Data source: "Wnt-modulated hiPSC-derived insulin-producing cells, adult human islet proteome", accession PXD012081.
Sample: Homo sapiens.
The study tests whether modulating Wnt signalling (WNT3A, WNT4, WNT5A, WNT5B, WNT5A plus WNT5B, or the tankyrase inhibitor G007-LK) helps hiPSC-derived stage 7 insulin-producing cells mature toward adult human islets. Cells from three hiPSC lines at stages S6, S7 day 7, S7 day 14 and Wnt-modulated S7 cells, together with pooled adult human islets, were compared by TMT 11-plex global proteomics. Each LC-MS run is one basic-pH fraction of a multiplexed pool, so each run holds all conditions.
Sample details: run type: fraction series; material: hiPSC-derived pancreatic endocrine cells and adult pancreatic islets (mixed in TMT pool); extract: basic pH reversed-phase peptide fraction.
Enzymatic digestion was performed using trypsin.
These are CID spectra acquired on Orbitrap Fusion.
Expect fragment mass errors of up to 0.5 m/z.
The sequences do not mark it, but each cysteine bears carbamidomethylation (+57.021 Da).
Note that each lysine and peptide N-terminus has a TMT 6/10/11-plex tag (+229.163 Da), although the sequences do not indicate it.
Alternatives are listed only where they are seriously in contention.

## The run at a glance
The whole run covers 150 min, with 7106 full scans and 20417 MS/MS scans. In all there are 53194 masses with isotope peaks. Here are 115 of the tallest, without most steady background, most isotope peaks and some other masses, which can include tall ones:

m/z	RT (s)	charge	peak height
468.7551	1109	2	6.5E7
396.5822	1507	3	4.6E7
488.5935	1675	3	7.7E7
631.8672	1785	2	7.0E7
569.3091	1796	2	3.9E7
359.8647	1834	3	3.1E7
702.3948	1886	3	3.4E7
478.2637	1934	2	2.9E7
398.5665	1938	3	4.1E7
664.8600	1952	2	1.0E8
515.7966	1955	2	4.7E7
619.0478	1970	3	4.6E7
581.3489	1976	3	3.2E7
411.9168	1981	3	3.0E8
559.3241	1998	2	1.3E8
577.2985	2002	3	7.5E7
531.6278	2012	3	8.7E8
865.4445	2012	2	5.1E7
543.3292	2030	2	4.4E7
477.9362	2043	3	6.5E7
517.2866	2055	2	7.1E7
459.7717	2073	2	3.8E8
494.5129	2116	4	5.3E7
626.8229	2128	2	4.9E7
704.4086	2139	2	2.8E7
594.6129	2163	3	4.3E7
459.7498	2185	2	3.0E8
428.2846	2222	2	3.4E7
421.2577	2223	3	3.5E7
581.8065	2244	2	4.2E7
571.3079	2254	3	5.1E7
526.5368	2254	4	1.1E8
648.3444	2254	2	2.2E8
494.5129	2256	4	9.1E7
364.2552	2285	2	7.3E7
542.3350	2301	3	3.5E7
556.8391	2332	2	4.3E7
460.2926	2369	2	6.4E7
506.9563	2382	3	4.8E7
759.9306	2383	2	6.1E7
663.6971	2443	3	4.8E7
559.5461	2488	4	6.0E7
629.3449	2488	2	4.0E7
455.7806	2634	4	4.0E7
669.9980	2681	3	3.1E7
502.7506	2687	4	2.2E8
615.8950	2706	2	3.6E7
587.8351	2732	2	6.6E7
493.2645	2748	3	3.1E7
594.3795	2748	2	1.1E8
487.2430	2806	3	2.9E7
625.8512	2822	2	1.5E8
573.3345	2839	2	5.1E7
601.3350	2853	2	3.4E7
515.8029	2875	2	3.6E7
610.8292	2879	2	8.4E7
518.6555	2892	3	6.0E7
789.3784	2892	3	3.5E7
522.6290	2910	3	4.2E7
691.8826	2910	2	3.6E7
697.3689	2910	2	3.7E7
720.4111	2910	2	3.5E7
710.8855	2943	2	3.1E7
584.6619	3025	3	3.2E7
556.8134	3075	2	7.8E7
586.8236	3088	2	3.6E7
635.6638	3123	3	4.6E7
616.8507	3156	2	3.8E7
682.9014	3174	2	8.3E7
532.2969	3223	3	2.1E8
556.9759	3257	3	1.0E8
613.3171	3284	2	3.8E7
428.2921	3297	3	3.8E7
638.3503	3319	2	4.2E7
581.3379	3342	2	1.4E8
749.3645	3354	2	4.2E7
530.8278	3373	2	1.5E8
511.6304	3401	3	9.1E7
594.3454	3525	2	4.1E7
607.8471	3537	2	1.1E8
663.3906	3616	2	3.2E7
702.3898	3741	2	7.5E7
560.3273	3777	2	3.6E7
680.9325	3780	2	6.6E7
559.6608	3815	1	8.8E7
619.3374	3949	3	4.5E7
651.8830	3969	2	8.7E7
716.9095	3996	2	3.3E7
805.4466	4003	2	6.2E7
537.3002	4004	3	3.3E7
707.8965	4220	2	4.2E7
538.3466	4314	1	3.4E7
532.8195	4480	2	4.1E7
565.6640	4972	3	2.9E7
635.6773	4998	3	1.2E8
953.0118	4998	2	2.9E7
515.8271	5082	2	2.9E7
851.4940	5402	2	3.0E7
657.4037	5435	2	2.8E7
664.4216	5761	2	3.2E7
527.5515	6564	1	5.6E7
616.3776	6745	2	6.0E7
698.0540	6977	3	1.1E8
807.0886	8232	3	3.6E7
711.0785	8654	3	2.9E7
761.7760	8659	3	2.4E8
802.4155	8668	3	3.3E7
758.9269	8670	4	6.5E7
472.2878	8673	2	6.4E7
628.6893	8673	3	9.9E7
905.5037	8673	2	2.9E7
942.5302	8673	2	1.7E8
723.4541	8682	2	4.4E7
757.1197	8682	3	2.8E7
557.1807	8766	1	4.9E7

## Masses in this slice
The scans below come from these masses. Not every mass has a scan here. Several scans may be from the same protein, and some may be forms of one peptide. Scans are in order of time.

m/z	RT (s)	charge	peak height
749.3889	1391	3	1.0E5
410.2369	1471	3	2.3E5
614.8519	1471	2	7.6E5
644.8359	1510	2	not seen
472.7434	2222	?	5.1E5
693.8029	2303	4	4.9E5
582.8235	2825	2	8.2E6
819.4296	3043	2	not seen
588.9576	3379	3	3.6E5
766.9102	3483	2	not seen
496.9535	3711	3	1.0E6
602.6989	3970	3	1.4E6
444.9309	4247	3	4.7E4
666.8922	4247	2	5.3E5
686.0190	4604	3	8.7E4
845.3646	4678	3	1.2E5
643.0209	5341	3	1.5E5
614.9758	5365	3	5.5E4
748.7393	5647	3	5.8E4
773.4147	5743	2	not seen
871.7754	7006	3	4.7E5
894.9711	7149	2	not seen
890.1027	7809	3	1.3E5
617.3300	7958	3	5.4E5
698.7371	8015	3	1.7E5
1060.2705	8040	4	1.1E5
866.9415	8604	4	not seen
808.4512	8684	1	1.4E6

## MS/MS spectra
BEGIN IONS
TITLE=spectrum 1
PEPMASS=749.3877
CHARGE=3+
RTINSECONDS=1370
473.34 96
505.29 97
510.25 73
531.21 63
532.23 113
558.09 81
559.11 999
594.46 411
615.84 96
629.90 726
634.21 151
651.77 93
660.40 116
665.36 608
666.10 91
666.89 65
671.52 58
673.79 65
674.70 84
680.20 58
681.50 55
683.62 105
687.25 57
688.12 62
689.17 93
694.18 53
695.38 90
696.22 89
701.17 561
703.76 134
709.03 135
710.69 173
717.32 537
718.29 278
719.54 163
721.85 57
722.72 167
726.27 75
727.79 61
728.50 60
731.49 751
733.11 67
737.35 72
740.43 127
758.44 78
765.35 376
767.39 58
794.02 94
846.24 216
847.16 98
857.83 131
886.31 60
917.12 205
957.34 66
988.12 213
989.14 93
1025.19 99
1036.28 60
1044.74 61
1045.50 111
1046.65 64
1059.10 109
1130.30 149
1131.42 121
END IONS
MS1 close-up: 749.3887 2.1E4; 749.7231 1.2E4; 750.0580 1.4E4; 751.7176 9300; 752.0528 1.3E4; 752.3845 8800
Identified fragments: y6 532.23; y8 +GA 660.40; y9 +G 717.32; y10 +E 846.24; y11 +A 917.12; y14 +AAA 1130.30; y16++ +GD 651.77; y17++ +G 680.20; y18++ +G 709.03; y19++ +G 737.35; b9++ 594.46; b10++ +A 629.90; b11++ +A 665.36; b12++ +A 701.17; b13++ +E 765.35; b14++ +G 794.02; b16++ +GA 857.83; b17++ +G 886.31; b19++ +AA 957.34; a1 or b8++ 559.11; y9 M+1 718.29; y10 M+1 847.16; y14 M+1 1131.42
Call: KEGGGGGDAAAAEGGAGAAASR (firm)

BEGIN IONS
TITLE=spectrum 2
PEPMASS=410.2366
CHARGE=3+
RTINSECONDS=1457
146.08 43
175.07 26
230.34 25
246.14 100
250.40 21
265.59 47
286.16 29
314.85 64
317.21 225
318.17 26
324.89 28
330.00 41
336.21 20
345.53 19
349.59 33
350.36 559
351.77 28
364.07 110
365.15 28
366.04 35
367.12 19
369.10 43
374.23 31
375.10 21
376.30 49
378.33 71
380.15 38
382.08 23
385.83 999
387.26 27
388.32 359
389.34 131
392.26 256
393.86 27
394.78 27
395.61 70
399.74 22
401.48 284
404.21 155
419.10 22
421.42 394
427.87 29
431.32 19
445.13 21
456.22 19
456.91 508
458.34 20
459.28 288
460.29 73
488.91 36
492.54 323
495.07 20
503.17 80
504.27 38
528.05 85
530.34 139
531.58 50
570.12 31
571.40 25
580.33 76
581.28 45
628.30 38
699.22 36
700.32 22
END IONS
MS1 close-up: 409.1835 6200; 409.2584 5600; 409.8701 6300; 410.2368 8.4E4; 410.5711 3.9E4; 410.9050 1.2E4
Identified fragments: y1 +R 175.07; y2 +A 246.14; y3 +A 317.21; y4 +A 388.32; y5 +A 459.28; y6 +A 530.34; b5 571.40; b6 +G 628.30; b7++ +A 350.36; b8++ +A 385.83; b9++ +A 421.42; b10++ +A 456.91; b11++ +A 492.54; b12++ +A 528.05; precursor-H2O+++ 404.21; y4 M+1 389.34; y5 M+1 460.29
Call: AAGAAGAAAAAAR (firm)

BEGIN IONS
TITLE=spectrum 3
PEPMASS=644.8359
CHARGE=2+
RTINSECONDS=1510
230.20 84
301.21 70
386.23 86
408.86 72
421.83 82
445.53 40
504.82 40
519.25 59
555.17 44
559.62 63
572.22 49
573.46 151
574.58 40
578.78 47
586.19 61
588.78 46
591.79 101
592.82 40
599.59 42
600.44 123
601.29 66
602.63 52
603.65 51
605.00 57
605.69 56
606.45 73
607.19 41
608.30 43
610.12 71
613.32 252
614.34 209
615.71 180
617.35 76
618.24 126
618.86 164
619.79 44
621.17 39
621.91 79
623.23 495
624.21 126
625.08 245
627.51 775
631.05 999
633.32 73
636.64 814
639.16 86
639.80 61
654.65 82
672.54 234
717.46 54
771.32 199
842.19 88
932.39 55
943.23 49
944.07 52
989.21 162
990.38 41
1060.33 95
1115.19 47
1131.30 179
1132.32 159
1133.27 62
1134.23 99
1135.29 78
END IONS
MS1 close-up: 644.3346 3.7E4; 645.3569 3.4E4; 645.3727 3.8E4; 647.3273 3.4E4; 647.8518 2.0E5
Identified fragments: nothing assigned
Call: unassigned

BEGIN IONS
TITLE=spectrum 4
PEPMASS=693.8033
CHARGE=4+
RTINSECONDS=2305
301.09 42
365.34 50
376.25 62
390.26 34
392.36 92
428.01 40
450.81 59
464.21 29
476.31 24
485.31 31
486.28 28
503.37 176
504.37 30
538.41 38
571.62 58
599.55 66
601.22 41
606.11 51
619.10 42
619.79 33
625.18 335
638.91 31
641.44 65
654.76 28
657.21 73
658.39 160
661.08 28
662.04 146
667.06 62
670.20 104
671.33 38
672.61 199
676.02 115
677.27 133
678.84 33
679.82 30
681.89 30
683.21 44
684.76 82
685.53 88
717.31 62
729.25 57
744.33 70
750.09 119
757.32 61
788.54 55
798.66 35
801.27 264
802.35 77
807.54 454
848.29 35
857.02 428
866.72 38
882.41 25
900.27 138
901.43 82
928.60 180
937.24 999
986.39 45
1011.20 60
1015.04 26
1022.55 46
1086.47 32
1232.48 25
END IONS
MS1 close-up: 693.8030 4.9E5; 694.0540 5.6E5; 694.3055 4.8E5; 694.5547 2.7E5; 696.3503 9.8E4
Identified fragments: y3 +CER 464.21; y4 +H 601.22; y6 +GA 729.25; y11++ 670.20; y12++ +C 750.09; y13++ +D 807.54; y14++ +V 857.02; y15++ +C 937.24; y15+++ 625.18; y16++ +V 986.39; y17++ +G 1015.04; y17+++ 677.27; b1 +C 390.26; b2 +L 503.37; b4 +PG 657.21; b5 +S 744.33; b6 +G 801.27; b7 +V 900.27; b16++ 1022.55; b18++ +GA 1086.47; b7-H2O 882.41; b2 M+1 504.37; b6 M+1 802.35; b7 M+1 901.43
Call: CLPGSGVCVDCQHNTEGAHCER (firm)

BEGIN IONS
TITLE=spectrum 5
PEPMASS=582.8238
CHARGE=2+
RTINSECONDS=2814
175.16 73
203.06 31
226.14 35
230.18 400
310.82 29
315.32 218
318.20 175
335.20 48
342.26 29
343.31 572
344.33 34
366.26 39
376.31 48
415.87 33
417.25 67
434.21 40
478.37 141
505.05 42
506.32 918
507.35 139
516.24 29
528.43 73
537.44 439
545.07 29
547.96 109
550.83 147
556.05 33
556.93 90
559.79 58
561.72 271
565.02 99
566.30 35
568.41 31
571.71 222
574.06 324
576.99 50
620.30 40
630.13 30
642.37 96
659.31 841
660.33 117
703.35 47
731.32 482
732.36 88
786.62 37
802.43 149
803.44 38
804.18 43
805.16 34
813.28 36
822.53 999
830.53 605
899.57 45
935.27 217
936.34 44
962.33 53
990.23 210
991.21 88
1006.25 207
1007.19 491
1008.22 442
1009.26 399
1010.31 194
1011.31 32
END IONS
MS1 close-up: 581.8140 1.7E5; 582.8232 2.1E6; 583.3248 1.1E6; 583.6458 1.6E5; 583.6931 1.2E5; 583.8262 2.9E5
Identified fragments: y1 +R 175.16; y2 +C 335.20; y3 +V 434.21; y5 +PQ 659.31; y6 +Y 822.53; b1 +L 343.31; b2 +Y 506.32; b4 +PQ 731.32; b5 +V 830.53; y2-NH3 318.20; y3-NH3 417.25; y5-NH3 642.37; a1 315.32; a2 478.37; a5 802.43; precursor-H2O++ 574.06; b2 M+1 507.35; y5 M+1 660.33; b4 M+1 732.36
Call: LYPQVCR (firm)

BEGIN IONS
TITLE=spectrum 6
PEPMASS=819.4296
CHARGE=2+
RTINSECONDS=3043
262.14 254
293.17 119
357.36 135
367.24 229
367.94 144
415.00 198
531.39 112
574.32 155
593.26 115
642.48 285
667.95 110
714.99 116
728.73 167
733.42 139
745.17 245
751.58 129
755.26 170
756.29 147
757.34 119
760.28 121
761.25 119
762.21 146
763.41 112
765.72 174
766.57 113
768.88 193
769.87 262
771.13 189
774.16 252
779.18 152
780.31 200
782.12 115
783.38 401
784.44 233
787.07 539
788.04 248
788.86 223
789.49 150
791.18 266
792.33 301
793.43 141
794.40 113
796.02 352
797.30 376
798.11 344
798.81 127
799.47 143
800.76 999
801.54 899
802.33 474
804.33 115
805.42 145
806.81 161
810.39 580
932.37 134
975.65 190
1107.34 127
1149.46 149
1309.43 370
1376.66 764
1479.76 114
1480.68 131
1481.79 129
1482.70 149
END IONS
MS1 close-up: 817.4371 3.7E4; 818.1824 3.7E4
Identified fragments: y2 +SR 262.14; y5 +SED 593.26; y11 1107.34; y13 +TT 1309.43; b3 +VTT 531.39; b6 +GVS 774.16; b12 1376.66; y7-NH3 760.28; precursor-H2O++ 810.39
Call: VTTGVSSIASEDSR (good)

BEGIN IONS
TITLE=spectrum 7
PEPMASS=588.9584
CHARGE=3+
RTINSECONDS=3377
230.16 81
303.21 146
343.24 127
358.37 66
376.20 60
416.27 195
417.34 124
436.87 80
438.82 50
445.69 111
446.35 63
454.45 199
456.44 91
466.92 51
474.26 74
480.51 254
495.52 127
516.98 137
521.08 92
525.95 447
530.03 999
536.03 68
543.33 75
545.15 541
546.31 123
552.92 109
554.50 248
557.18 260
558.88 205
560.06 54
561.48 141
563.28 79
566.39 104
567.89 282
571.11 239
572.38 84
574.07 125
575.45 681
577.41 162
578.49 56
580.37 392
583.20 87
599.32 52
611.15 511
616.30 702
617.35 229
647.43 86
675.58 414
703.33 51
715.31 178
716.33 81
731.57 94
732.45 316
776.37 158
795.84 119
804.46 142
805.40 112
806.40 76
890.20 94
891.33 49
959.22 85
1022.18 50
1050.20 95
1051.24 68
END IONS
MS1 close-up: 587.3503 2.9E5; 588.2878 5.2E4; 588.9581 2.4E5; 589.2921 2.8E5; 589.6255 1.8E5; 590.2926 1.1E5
Identified fragments: y2 +QR 303.21; y3 +L 416.27; y4 +E 545.15; y5 +A 616.30; y6 +V 715.31; y6++ 358.37; y8++ +GC 466.92; y9++ +G 495.52; b1 +L 343.24; b4 +SCG 647.43; b5 +E 776.37; b7++ +GG 445.69; b8++ +C 525.95; b9++ +V 575.45; b10++ +A 611.15; b11++ +E 675.58; b13++ +LQ 795.84; y5-NH3 599.32; b3-H2O 572.38; b7-H2O++ 436.87; b9-H2O++ 566.39; precursor-H2O+++ 583.20; y4 M+1 546.31; y5 M+1 617.35; y6 M+1 716.33
Call: LSCGEGGCVAELQR (firm)

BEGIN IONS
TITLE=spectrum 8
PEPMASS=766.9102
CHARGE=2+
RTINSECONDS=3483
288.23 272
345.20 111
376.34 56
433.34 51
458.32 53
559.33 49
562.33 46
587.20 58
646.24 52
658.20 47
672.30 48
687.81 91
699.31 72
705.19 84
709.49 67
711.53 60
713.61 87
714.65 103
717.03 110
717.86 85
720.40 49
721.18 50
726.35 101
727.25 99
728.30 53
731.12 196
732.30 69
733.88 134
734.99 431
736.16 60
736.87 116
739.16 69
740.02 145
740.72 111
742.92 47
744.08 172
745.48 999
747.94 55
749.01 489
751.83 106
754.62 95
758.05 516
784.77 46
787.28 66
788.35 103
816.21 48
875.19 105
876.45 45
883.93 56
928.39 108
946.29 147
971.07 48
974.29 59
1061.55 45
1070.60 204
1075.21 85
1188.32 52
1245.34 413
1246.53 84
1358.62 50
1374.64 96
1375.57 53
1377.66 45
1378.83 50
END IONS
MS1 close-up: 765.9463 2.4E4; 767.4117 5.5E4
Identified fragments: y2 +LR 288.23; y5 +PSD 587.20; y6 +A 658.20; y7 +S 745.48; y8 +A 816.21; y10 +SA 974.29; y11 +T 1075.21; b1 +D 345.20; b2 +L 458.32; b3 +T 559.33; b4 +S 646.24; b5 +A 717.03; b6 +A 788.35; b7 +S 875.19; b8 +A 946.29; b11 +PSD 1245.34; b12 +L 1358.62; b5-H2O 699.31; b8-H2O 928.39; precursor-H2O++ 758.05; b11 M+1 1246.53
Call: DLTSAASAPSDLR (firm)

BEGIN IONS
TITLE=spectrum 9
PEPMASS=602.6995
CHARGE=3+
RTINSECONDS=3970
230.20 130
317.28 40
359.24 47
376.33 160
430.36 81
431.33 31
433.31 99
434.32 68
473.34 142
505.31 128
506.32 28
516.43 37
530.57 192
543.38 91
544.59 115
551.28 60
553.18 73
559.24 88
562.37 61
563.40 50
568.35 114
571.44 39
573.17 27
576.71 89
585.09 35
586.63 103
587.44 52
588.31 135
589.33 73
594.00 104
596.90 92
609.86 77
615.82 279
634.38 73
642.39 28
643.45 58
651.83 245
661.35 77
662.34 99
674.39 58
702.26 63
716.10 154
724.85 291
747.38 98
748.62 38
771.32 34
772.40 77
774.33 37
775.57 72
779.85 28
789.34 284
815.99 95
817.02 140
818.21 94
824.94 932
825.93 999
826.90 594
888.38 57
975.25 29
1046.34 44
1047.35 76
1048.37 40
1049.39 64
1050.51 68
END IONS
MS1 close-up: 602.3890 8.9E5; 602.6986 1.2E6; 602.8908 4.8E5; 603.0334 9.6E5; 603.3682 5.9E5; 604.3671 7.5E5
Identified fragments: y1 +K 376.33; y2 +E 505.31; y3 +E 634.38; y4 +L 747.38; y8++ 724.85; b4 702.26; b5++ +K 530.57; b7++ +LE 651.83; b8++ +E 716.10; precursor-H2O+++ 596.90; y2 M+1 506.32
Call: ETELKLEEK (firm)

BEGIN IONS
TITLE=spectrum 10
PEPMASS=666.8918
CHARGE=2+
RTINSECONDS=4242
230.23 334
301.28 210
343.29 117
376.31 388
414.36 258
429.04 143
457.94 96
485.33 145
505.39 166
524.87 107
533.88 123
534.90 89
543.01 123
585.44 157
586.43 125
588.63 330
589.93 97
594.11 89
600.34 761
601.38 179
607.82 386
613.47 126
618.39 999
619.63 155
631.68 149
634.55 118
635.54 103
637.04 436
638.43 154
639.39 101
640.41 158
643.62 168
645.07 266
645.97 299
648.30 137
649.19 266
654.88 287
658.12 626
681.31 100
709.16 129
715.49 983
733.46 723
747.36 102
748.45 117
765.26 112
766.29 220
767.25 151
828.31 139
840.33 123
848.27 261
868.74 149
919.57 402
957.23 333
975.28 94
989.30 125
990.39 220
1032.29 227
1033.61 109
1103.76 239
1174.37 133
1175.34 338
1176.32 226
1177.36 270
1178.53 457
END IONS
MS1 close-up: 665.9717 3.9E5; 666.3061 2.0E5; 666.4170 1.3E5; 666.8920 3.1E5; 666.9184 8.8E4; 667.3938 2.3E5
Identified fragments: y1 +K 376.31; y2 +E 505.39; y3 +L 618.39; y4 +D 733.46; y6 +AD 919.57; b1 +A 301.28; b2 +L 414.36; b3 +A 485.33; b4 +D 600.34; b5 +D 715.49; b6 +L 828.31; precursor-H2O++ 658.12; b4 M+1 601.38
Call: ALADDLEK (firm)

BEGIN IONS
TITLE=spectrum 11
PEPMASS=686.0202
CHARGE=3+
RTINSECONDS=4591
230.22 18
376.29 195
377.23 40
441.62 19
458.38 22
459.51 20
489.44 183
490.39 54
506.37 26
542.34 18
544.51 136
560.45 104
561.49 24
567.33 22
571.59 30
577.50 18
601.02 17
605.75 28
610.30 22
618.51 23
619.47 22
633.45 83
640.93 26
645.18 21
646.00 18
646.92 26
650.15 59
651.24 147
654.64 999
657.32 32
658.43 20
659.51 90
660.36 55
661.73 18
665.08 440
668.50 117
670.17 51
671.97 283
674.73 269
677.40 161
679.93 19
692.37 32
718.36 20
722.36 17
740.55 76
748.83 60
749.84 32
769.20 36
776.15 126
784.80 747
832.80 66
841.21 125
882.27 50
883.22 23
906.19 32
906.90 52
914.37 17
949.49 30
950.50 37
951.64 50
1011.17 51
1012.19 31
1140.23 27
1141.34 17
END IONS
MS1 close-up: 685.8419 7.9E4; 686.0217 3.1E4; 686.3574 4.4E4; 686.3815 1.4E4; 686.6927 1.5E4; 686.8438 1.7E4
Identified fragments: y1 +K 376.29; y2 +L 489.44; y3 +A 560.45; y4 +N 674.73; b3 +CYT 654.64; b6++ +DLE 506.37; b11++ 784.80; b12++ +L 841.21; y1 M+1 377.23; y2 M+1 490.39; y3 M+1 561.49
Call: CYTDLEENQNALK (firm)

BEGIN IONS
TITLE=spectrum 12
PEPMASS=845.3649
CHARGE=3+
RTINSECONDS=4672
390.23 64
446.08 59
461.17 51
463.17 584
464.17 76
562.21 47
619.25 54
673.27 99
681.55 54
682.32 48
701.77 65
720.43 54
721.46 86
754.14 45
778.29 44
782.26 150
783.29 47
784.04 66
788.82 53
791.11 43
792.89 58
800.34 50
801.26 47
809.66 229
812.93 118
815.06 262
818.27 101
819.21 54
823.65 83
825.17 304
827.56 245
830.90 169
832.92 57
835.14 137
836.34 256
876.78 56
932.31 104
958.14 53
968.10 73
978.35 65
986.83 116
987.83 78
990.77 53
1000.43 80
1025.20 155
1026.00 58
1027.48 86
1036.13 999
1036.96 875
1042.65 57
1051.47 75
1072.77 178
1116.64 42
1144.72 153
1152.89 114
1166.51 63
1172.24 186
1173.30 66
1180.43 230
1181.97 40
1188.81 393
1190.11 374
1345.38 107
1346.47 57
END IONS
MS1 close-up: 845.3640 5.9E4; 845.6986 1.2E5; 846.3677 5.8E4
Identified fragments: y4 463.17; y7 +PCD 835.14; y11++ 681.55; y14++ +WGF 876.78; y15++ +Y 958.14; y16++ +G 986.83; y18++ +AT 1072.77; b1 +C 390.23; b2 +A 461.17; b3 +T 562.21; b4 +G 619.25; b5 +Y 782.26; b6 +W 968.10; b7 +G 1025.20; b8 +F 1172.24; b15++ 1036.13; b17++ +CG 1144.72; b18++ +A 1180.43; y4-NH3 446.08; y7-NH3 818.27; y11-NH3 1345.38; b15-H2O++ 1027.48; y11-NH3++ or y11-H2O++ 673.27; y4 M+1 464.17; b5 M+1 783.29; y7-NH3 M+1 819.21; b7 M+1 1026.00; b8 M+1 1173.30; y11-NH3 M+1 1346.47
Call: CATGYWGFPNCRPCDCGAR (firm)

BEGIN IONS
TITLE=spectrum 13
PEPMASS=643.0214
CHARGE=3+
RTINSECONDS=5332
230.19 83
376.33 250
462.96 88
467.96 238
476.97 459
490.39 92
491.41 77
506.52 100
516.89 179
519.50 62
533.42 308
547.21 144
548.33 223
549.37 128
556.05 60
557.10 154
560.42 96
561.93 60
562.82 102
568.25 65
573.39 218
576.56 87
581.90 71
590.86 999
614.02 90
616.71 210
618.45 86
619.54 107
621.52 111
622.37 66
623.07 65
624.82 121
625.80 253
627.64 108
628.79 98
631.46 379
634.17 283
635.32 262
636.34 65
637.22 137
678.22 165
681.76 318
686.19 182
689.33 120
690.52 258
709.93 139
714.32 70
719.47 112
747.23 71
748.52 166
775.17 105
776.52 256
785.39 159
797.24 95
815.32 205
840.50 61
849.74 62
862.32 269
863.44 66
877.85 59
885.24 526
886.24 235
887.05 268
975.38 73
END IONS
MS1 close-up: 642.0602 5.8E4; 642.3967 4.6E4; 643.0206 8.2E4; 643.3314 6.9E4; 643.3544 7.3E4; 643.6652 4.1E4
Identified fragments: y1 +K 376.33; y2 +N 490.39; y3 +G 547.21; y4 +S 634.17; y5 +L 747.23; y6 +N(+0.98) 862.32; y7 +L 975.38; y8++ +H 557.10; b4 714.32; b5 +T 815.32; b6++ +H 476.97; b7++ +L 533.42; b8++ +N(+0.98) 590.86; b11++ +LSG 719.47; b12++ +N 776.52; b5-H2O 797.24; b8-H2O++ 581.90; b10-H2O++ 681.76; precursor-H2O+++ 637.22; y6 M+1 863.44
Call: CPNLTHLN(+0.98)LSGNK (fair) / CPNLTHLNLSGN(+0.98)K (speculative)
Localization is not certain.

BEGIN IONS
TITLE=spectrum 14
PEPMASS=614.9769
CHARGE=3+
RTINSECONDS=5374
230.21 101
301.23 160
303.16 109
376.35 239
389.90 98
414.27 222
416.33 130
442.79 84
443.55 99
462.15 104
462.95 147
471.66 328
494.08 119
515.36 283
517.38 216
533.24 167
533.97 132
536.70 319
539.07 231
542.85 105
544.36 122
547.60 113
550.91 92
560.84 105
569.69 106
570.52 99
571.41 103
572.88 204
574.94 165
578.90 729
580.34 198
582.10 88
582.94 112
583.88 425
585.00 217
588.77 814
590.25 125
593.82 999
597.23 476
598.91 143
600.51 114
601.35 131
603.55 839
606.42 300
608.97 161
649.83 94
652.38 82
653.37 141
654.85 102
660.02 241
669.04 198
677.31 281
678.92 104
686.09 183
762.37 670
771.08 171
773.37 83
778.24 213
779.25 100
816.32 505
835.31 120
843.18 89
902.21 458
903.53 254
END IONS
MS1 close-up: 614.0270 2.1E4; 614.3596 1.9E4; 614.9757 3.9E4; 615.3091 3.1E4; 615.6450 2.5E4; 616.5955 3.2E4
Identified fragments: y2 +QR 303.16; y3 +I 416.33; y4 +T 517.38; y5 +C 677.31; y6 +T 778.24; y6++ 389.90; y7++ +Y 471.66; b3 +LLD 571.41; b5 +DS 773.37; b6 +E 902.21; b7++ +Y 533.24; b8++ +T 583.88; b11++ +CTI 771.08; y6 M+1 779.25
Call: LLDDSEYTCTIQR (firm)

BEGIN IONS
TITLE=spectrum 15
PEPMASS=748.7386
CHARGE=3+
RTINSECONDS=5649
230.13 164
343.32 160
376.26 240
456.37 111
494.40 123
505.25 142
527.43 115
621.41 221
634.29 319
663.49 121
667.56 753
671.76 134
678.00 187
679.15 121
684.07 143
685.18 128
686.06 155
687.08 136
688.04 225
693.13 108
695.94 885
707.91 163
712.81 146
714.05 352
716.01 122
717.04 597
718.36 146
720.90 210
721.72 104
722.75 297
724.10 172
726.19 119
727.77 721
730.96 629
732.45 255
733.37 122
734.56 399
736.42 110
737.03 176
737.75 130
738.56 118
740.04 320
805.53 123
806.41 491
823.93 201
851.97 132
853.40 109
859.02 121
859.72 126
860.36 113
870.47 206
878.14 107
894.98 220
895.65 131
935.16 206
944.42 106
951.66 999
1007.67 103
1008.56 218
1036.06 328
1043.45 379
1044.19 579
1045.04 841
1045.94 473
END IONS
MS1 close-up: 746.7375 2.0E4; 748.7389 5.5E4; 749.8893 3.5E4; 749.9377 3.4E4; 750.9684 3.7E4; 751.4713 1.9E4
Identified fragments: y1 +K 376.26; y2 +E 505.25; y3 +E 634.29; y11++ 823.93; y12++ +A 859.72; y13++ +A 894.98; y14++ +L 951.66; b1 +I 343.32; b2 +L 456.37; b3 +A 527.43; b10++ 684.07; b12++ +ED 806.41; b13++ +E 870.47; b14++ +E 935.16; y5-H2O 860.36
Call: ILAASWPQNREDEEK (firm)

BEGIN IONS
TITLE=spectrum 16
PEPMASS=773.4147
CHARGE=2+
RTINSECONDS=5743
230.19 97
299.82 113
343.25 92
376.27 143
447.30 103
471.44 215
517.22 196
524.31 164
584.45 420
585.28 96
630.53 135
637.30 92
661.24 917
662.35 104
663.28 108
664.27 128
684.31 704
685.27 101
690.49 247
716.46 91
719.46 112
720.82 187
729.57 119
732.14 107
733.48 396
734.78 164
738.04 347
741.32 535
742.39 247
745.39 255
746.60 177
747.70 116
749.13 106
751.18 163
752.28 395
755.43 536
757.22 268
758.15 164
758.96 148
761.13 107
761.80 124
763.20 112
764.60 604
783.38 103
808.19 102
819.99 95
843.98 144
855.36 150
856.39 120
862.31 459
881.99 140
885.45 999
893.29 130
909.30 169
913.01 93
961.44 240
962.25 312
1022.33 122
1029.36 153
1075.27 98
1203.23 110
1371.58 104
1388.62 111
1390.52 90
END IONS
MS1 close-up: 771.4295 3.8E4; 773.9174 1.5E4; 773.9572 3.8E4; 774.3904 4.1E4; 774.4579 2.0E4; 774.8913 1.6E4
Identified fragments: y6 661.24; y8 +WD 962.25; y9 +I 1075.27; b1 +L 343.25; b2 +Q 471.44; b3 +I 584.45; b5 +WD 885.45; b10 1371.58; b4-H2O 752.28; precursor-H2O++ 764.60; b3 M+1 585.28; y6 M+1 662.35
Call: LQIWDTAGQER (tentative) / LQLWDTAGQER (speculative) / IQLWDTAGQER (speculative)
The I/L forms fit the peaks equally well.

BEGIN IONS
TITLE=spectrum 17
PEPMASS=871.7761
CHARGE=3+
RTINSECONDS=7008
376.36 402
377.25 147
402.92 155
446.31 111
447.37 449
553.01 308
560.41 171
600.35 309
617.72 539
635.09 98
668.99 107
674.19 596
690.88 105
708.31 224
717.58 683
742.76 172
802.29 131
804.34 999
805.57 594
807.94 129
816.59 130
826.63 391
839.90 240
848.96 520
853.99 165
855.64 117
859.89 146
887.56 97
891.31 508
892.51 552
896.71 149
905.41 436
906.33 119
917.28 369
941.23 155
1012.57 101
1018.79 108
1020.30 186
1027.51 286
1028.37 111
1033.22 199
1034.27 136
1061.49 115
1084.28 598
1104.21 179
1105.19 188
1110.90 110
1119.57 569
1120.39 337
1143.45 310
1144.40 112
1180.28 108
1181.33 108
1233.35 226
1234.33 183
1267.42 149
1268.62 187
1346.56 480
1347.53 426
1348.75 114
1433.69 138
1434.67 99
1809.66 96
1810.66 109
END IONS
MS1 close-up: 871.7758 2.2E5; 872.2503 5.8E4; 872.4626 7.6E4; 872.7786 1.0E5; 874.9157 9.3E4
Identified fragments: y1 +K 376.36; y2 +A 447.37; y3 +L 560.41; y6 +SPF 891.31; y6++ 446.31; y7 +E 1020.30; y9 +SC 1267.42; y10++ +I 690.88; b8 1033.22; b10 +AE 1233.35; b10++ 617.72; b11 +I 1346.56; b11++ 674.19; b12 +S 1433.69; b12++ 717.58; b15 +CES 1809.66; b17++ +PF 1027.51; b18++ +L 1084.28; b19++ +A 1119.57; b12-H2O++ 708.31; y5++ or b6++ 402.92; y5 or b6 804.34; y1 M+1 377.25; b8 M+1 1034.27; b10 M+1 1234.33; b11 M+1 1347.53; b12 M+1 1434.67; b15 M+1 1810.66
Call: ATGEESTQAEISCESPFLAK (firm)

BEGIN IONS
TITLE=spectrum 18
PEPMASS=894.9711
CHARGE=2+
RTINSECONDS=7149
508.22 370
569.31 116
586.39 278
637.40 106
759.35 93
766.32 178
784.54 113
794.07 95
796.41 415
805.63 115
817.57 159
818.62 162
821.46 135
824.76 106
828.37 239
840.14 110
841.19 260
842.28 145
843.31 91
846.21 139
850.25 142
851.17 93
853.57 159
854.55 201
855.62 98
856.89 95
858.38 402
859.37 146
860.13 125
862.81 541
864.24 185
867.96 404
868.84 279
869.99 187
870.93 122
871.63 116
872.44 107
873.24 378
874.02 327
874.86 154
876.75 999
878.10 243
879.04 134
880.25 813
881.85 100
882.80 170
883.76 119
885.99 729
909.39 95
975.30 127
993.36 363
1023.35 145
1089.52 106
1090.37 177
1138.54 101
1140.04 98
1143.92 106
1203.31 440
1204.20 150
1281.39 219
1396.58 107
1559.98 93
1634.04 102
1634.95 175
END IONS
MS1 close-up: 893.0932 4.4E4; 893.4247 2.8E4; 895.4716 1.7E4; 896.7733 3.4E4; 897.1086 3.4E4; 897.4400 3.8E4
Identified fragments: y5 586.39; y7 +PI 796.41; y8 +L 909.39; y9 +N 1023.35; y11 +EE 1281.39; y12 +D 1396.58; b2 +YD 508.22; b3 +E 637.40; b4 +E 766.32; b5 +N 880.25; b6 +L 993.36; b7 +P 1090.37; b8 +I 1203.31; b6-H2O 975.30; precursor-H2O++ 885.99; b8 M+1 1204.20
Call: YDEENLPIPNSLR (firm)

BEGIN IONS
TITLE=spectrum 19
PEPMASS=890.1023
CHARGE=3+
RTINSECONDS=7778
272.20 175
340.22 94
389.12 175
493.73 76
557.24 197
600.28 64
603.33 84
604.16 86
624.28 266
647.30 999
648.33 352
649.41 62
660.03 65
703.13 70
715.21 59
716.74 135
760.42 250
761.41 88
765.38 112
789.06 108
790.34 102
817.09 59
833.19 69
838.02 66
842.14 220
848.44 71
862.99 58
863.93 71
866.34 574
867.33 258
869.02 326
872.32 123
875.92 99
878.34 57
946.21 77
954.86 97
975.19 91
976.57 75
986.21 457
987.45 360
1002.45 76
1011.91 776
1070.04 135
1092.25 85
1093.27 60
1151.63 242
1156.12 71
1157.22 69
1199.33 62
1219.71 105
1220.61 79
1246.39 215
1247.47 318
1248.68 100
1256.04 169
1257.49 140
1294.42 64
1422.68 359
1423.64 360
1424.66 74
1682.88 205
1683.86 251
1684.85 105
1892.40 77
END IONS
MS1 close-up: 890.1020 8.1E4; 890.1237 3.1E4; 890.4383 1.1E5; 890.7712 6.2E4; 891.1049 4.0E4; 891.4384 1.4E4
Identified fragments: y2 +PR 272.20; y5 +PYD 647.30; y6 +L 760.42; y8 +PE 986.21; y8++ 493.73; y10 +PY 1246.39; y10++ 624.28; y13++ +SDQ 789.06; b5 765.38; b6 +T 866.34; b10 1294.42; b11 +Q 1422.68; b13 +PY 1682.88; b13++ 842.14; b15++ +PE 954.86; b16++ +L 1011.91; b19++ +PYD 1199.33; b20++ +P 1247.47; y7-NH3 872.32; b6-H2O 848.44; b15-H2O++ 946.21; b16-H2O++ 1002.45; a9 1151.63; y5 M+1 648.33; y6 M+1 761.41; b6 M+1 867.33; b11 M+1 1423.64; b13 M+1 1683.86
Call: VYATTTPESDQPYPELPYDPR (good)

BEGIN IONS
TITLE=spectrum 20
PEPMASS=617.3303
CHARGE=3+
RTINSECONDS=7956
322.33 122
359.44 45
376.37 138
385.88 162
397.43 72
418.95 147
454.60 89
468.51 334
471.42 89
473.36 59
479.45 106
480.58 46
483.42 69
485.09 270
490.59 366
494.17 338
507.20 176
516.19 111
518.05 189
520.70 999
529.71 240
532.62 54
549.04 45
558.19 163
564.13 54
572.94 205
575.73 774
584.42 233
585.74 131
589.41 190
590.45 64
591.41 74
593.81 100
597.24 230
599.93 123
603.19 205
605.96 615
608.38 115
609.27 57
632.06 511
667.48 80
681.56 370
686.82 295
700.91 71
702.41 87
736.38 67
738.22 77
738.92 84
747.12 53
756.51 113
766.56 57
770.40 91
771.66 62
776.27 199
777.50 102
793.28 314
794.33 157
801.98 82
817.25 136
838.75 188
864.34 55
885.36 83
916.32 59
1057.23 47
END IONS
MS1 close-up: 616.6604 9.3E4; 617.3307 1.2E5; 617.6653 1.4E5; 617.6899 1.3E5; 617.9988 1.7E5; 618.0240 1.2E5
Identified fragments: y2 +FR 322.33; y3 +R(+0.98) 479.45; y4 +E 608.38; y5 +Q 736.38; y6 +G 793.28; y6++ 397.43; y7 +A 864.34; y8++ +T 483.42; b2 +LQ 471.42; b3 +I 584.42; b4 +W 770.40; b5 +D 885.36; b6++ +T 494.17; b7++ +A 529.71; b8++ +G 558.19; b10++ +QE 686.82; b12++ +R(+0.98)F 838.75; y4-NH3 591.41; y11-H2O++ 681.56; b8-H2O++ 549.04; y3 M+1 480.58; y4 M+1 609.27; y6 M+1 794.33
Call: LQIWDTAGQER(+0.98)FR (speculative) / IQLWDTAGQER(+0.98)FR (speculative) / LQLWDTAGQER(+0.98)FR (speculative)
The I/L forms fit the peaks equally well.

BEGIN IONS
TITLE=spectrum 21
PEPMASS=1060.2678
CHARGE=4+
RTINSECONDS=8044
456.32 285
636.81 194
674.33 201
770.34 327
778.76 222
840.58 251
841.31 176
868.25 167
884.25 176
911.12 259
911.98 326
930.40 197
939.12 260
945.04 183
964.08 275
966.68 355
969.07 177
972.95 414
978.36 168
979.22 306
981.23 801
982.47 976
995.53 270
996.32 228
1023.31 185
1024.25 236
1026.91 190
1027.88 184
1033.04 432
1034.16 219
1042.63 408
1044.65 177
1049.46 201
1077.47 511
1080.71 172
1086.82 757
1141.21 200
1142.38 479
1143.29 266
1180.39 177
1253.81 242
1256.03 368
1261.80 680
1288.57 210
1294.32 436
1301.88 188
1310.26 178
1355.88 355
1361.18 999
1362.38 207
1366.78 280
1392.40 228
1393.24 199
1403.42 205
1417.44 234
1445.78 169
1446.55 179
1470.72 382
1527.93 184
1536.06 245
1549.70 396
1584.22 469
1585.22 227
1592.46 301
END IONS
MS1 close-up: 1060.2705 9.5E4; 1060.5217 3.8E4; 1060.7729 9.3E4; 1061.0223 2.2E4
Identified fragments: y4 456.32; y9 982.47; y10 +C 1142.38; y23++ 1253.81; y25++ +YN 1392.40; b19+++ 778.76; b21+++ +GE 840.58; b24+++ +VIT 945.04; b26+++ +TY 1033.04; b30+++ 1180.39; b32+++ +N(+0.98)E 1261.80; y35+++ or b33+++ 1294.32; y10 M+1 1143.29
Call: ELGLREENEGVYNGSWGGRGEVITTYCPANN(+0.98)EPIAR (speculative) / ELGLREENEGVYN(+0.98)GSWGGRGEVITTYCPANNEPIAR (speculative) / ELGLREENEGVYNGSWGGRGEVITTYCPAN(+0.98)NEPIAR (speculative)
Localization is not certain.

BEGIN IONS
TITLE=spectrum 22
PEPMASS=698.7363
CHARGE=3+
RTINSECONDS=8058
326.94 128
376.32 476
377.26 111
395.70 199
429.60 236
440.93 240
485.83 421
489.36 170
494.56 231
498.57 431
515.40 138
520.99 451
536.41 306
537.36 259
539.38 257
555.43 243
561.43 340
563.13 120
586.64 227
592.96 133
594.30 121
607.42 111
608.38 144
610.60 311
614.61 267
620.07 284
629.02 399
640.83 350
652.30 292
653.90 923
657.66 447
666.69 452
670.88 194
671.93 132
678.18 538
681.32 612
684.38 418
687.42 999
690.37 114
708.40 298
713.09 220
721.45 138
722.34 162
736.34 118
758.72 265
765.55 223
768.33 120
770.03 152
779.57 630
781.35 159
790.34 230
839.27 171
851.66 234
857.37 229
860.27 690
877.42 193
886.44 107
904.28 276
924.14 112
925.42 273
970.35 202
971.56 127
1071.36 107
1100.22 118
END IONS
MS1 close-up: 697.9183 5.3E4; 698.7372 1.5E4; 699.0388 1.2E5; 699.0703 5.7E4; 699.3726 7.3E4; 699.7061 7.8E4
Identified fragments: y1 +K 376.32; y2 +Y 539.38; y4 +QN 781.35; y7++ +TNQ 563.13; b6 857.37; b7++ +L 485.83; b8++ +T 536.41; b10++ +NQ 657.66; b11++ +Q 721.45; b13++ +NY 860.27; y1 M+1 377.26
Call: SVLTQVLTNQQNYK (good)

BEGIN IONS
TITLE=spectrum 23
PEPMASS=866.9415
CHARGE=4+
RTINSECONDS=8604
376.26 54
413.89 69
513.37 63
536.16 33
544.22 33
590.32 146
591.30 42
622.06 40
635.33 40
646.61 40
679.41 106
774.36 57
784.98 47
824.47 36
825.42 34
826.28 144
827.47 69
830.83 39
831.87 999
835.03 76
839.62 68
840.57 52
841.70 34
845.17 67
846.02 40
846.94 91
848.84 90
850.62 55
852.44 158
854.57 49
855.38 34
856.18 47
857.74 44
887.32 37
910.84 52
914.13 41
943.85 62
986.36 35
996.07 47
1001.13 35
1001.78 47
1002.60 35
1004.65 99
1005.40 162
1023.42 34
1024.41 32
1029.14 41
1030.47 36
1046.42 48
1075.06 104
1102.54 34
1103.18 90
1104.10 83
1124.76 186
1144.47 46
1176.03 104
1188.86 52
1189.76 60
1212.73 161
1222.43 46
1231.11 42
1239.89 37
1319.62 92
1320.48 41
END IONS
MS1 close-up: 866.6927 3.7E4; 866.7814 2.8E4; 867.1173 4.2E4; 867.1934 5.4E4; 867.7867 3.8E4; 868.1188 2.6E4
Identified fragments: y1 +K 376.26; y2 +H 513.37; y5 +PSE 826.28; y6 +C 986.36; y16++ 1046.42; b5 774.36; b6 +I 887.32; b18++ 1075.06; b22++ 1319.62; b19++ or y18++ 1124.76; y5 M+1 827.47
Call: SDTLQITDLGVSGAREEFVETCPSEHK via the M+1 peak (firm)

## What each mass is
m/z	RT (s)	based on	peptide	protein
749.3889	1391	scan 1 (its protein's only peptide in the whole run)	KEGGGGGDAAAAEGGAGAAASR	KSR1 (rests on one peptide)
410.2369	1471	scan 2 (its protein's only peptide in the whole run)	AAGAAGAAAAAAR	C2orf72 (rests on one peptide)
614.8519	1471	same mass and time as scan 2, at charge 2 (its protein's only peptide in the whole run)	AAGAAGAAAAAAR	C2orf72 (rests on one peptide)
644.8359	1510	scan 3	not assigned	-
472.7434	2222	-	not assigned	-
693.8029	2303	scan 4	CLPGSGVCVDCQHNTEGAHCER	LAMA5
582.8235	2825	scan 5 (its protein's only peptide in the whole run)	LYPQVCR	EDIL3 (rests on one peptide)
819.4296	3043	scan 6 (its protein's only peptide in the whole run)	VTTGVSSIASEDSR	TENM2 (rests on one peptide)
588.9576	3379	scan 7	LSCGEGGCVAELQR	ZNF292
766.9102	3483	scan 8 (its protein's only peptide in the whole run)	DLTSAASAPSDLR	CILP2 (rests on one peptide)
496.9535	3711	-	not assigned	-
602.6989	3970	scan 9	ETELKLEEK	MAP2
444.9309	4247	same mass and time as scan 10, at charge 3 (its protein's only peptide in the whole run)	ALADDLEK	SAAL1 (rests on one peptide)
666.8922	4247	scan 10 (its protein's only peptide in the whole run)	ALADDLEK	SAAL1 (rests on one peptide)
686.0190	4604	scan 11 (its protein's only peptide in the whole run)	CYTDLEENQNALK	RMDN2 (rests on one peptide)
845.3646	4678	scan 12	CATGYWGFPNCRPCDCGAR	LAMA5
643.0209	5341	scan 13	CPNLTHLN(+0.98)LSGNK (site uncertain)	ANP32A
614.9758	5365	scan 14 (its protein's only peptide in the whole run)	LLDDSEYTCTIQR	FRMD5 (rests on one peptide)
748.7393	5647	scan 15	ILAASWPQNREDEEK	XPC
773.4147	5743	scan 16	LQIWDTAGQER (I or L uncertain)	RAB1A (or a close relative)
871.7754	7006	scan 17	ATGEESTQAEISCESPFLAK	MAP2
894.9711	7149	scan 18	YDEENLPIPNSLR	ZNF292
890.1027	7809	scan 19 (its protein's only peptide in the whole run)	VYATTTPESDQPYPELPYDPR	NDNF (rests on one peptide)
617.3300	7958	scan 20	LQIWDTAGQER(+0.98)FR (I or L uncertain)	RAB1A (or a close relative)
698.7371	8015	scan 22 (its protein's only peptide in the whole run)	SVLTQVLTNQQNYK	UBR3 (rests on one peptide)
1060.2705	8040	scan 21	ELGLREENEGVYNGSWGGRGEVITTYCPANN(+0.98)EPIAR (only a guess)	ALDH7A1, if the peptide is right
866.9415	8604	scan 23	SDTLQITDLGVSGAREEFVETCPSEHK via the M+1 peak	MAP2
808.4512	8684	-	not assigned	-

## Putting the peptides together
- Scans 4 and 12: 2 peptides of Laminin subunit alpha-5 (LAMA5, O15230). These scans cover residues 1471-1489 and 1873-1894 of its 3695 residues.
- Scans 7 and 18: 2 peptides of Zinc finger protein 292 (ZNF292, O60281). These scans cover residues 11-24 and 417-429 of its 2723 residues.
- Scans 9, 17 and 23: 3 peptides of Microtubule-associated protein 2 (MAP2, P11137). These scans cover residues 439-447, 774-793 and 1252-1278 of its 1827 residues.
- Scans 16 and 20: 2 peptides of Ras-related protein Rab-1A (RAB1A, P62820). These scans cover residues 62-74 of its 205 residues. Each could also come from a close relative.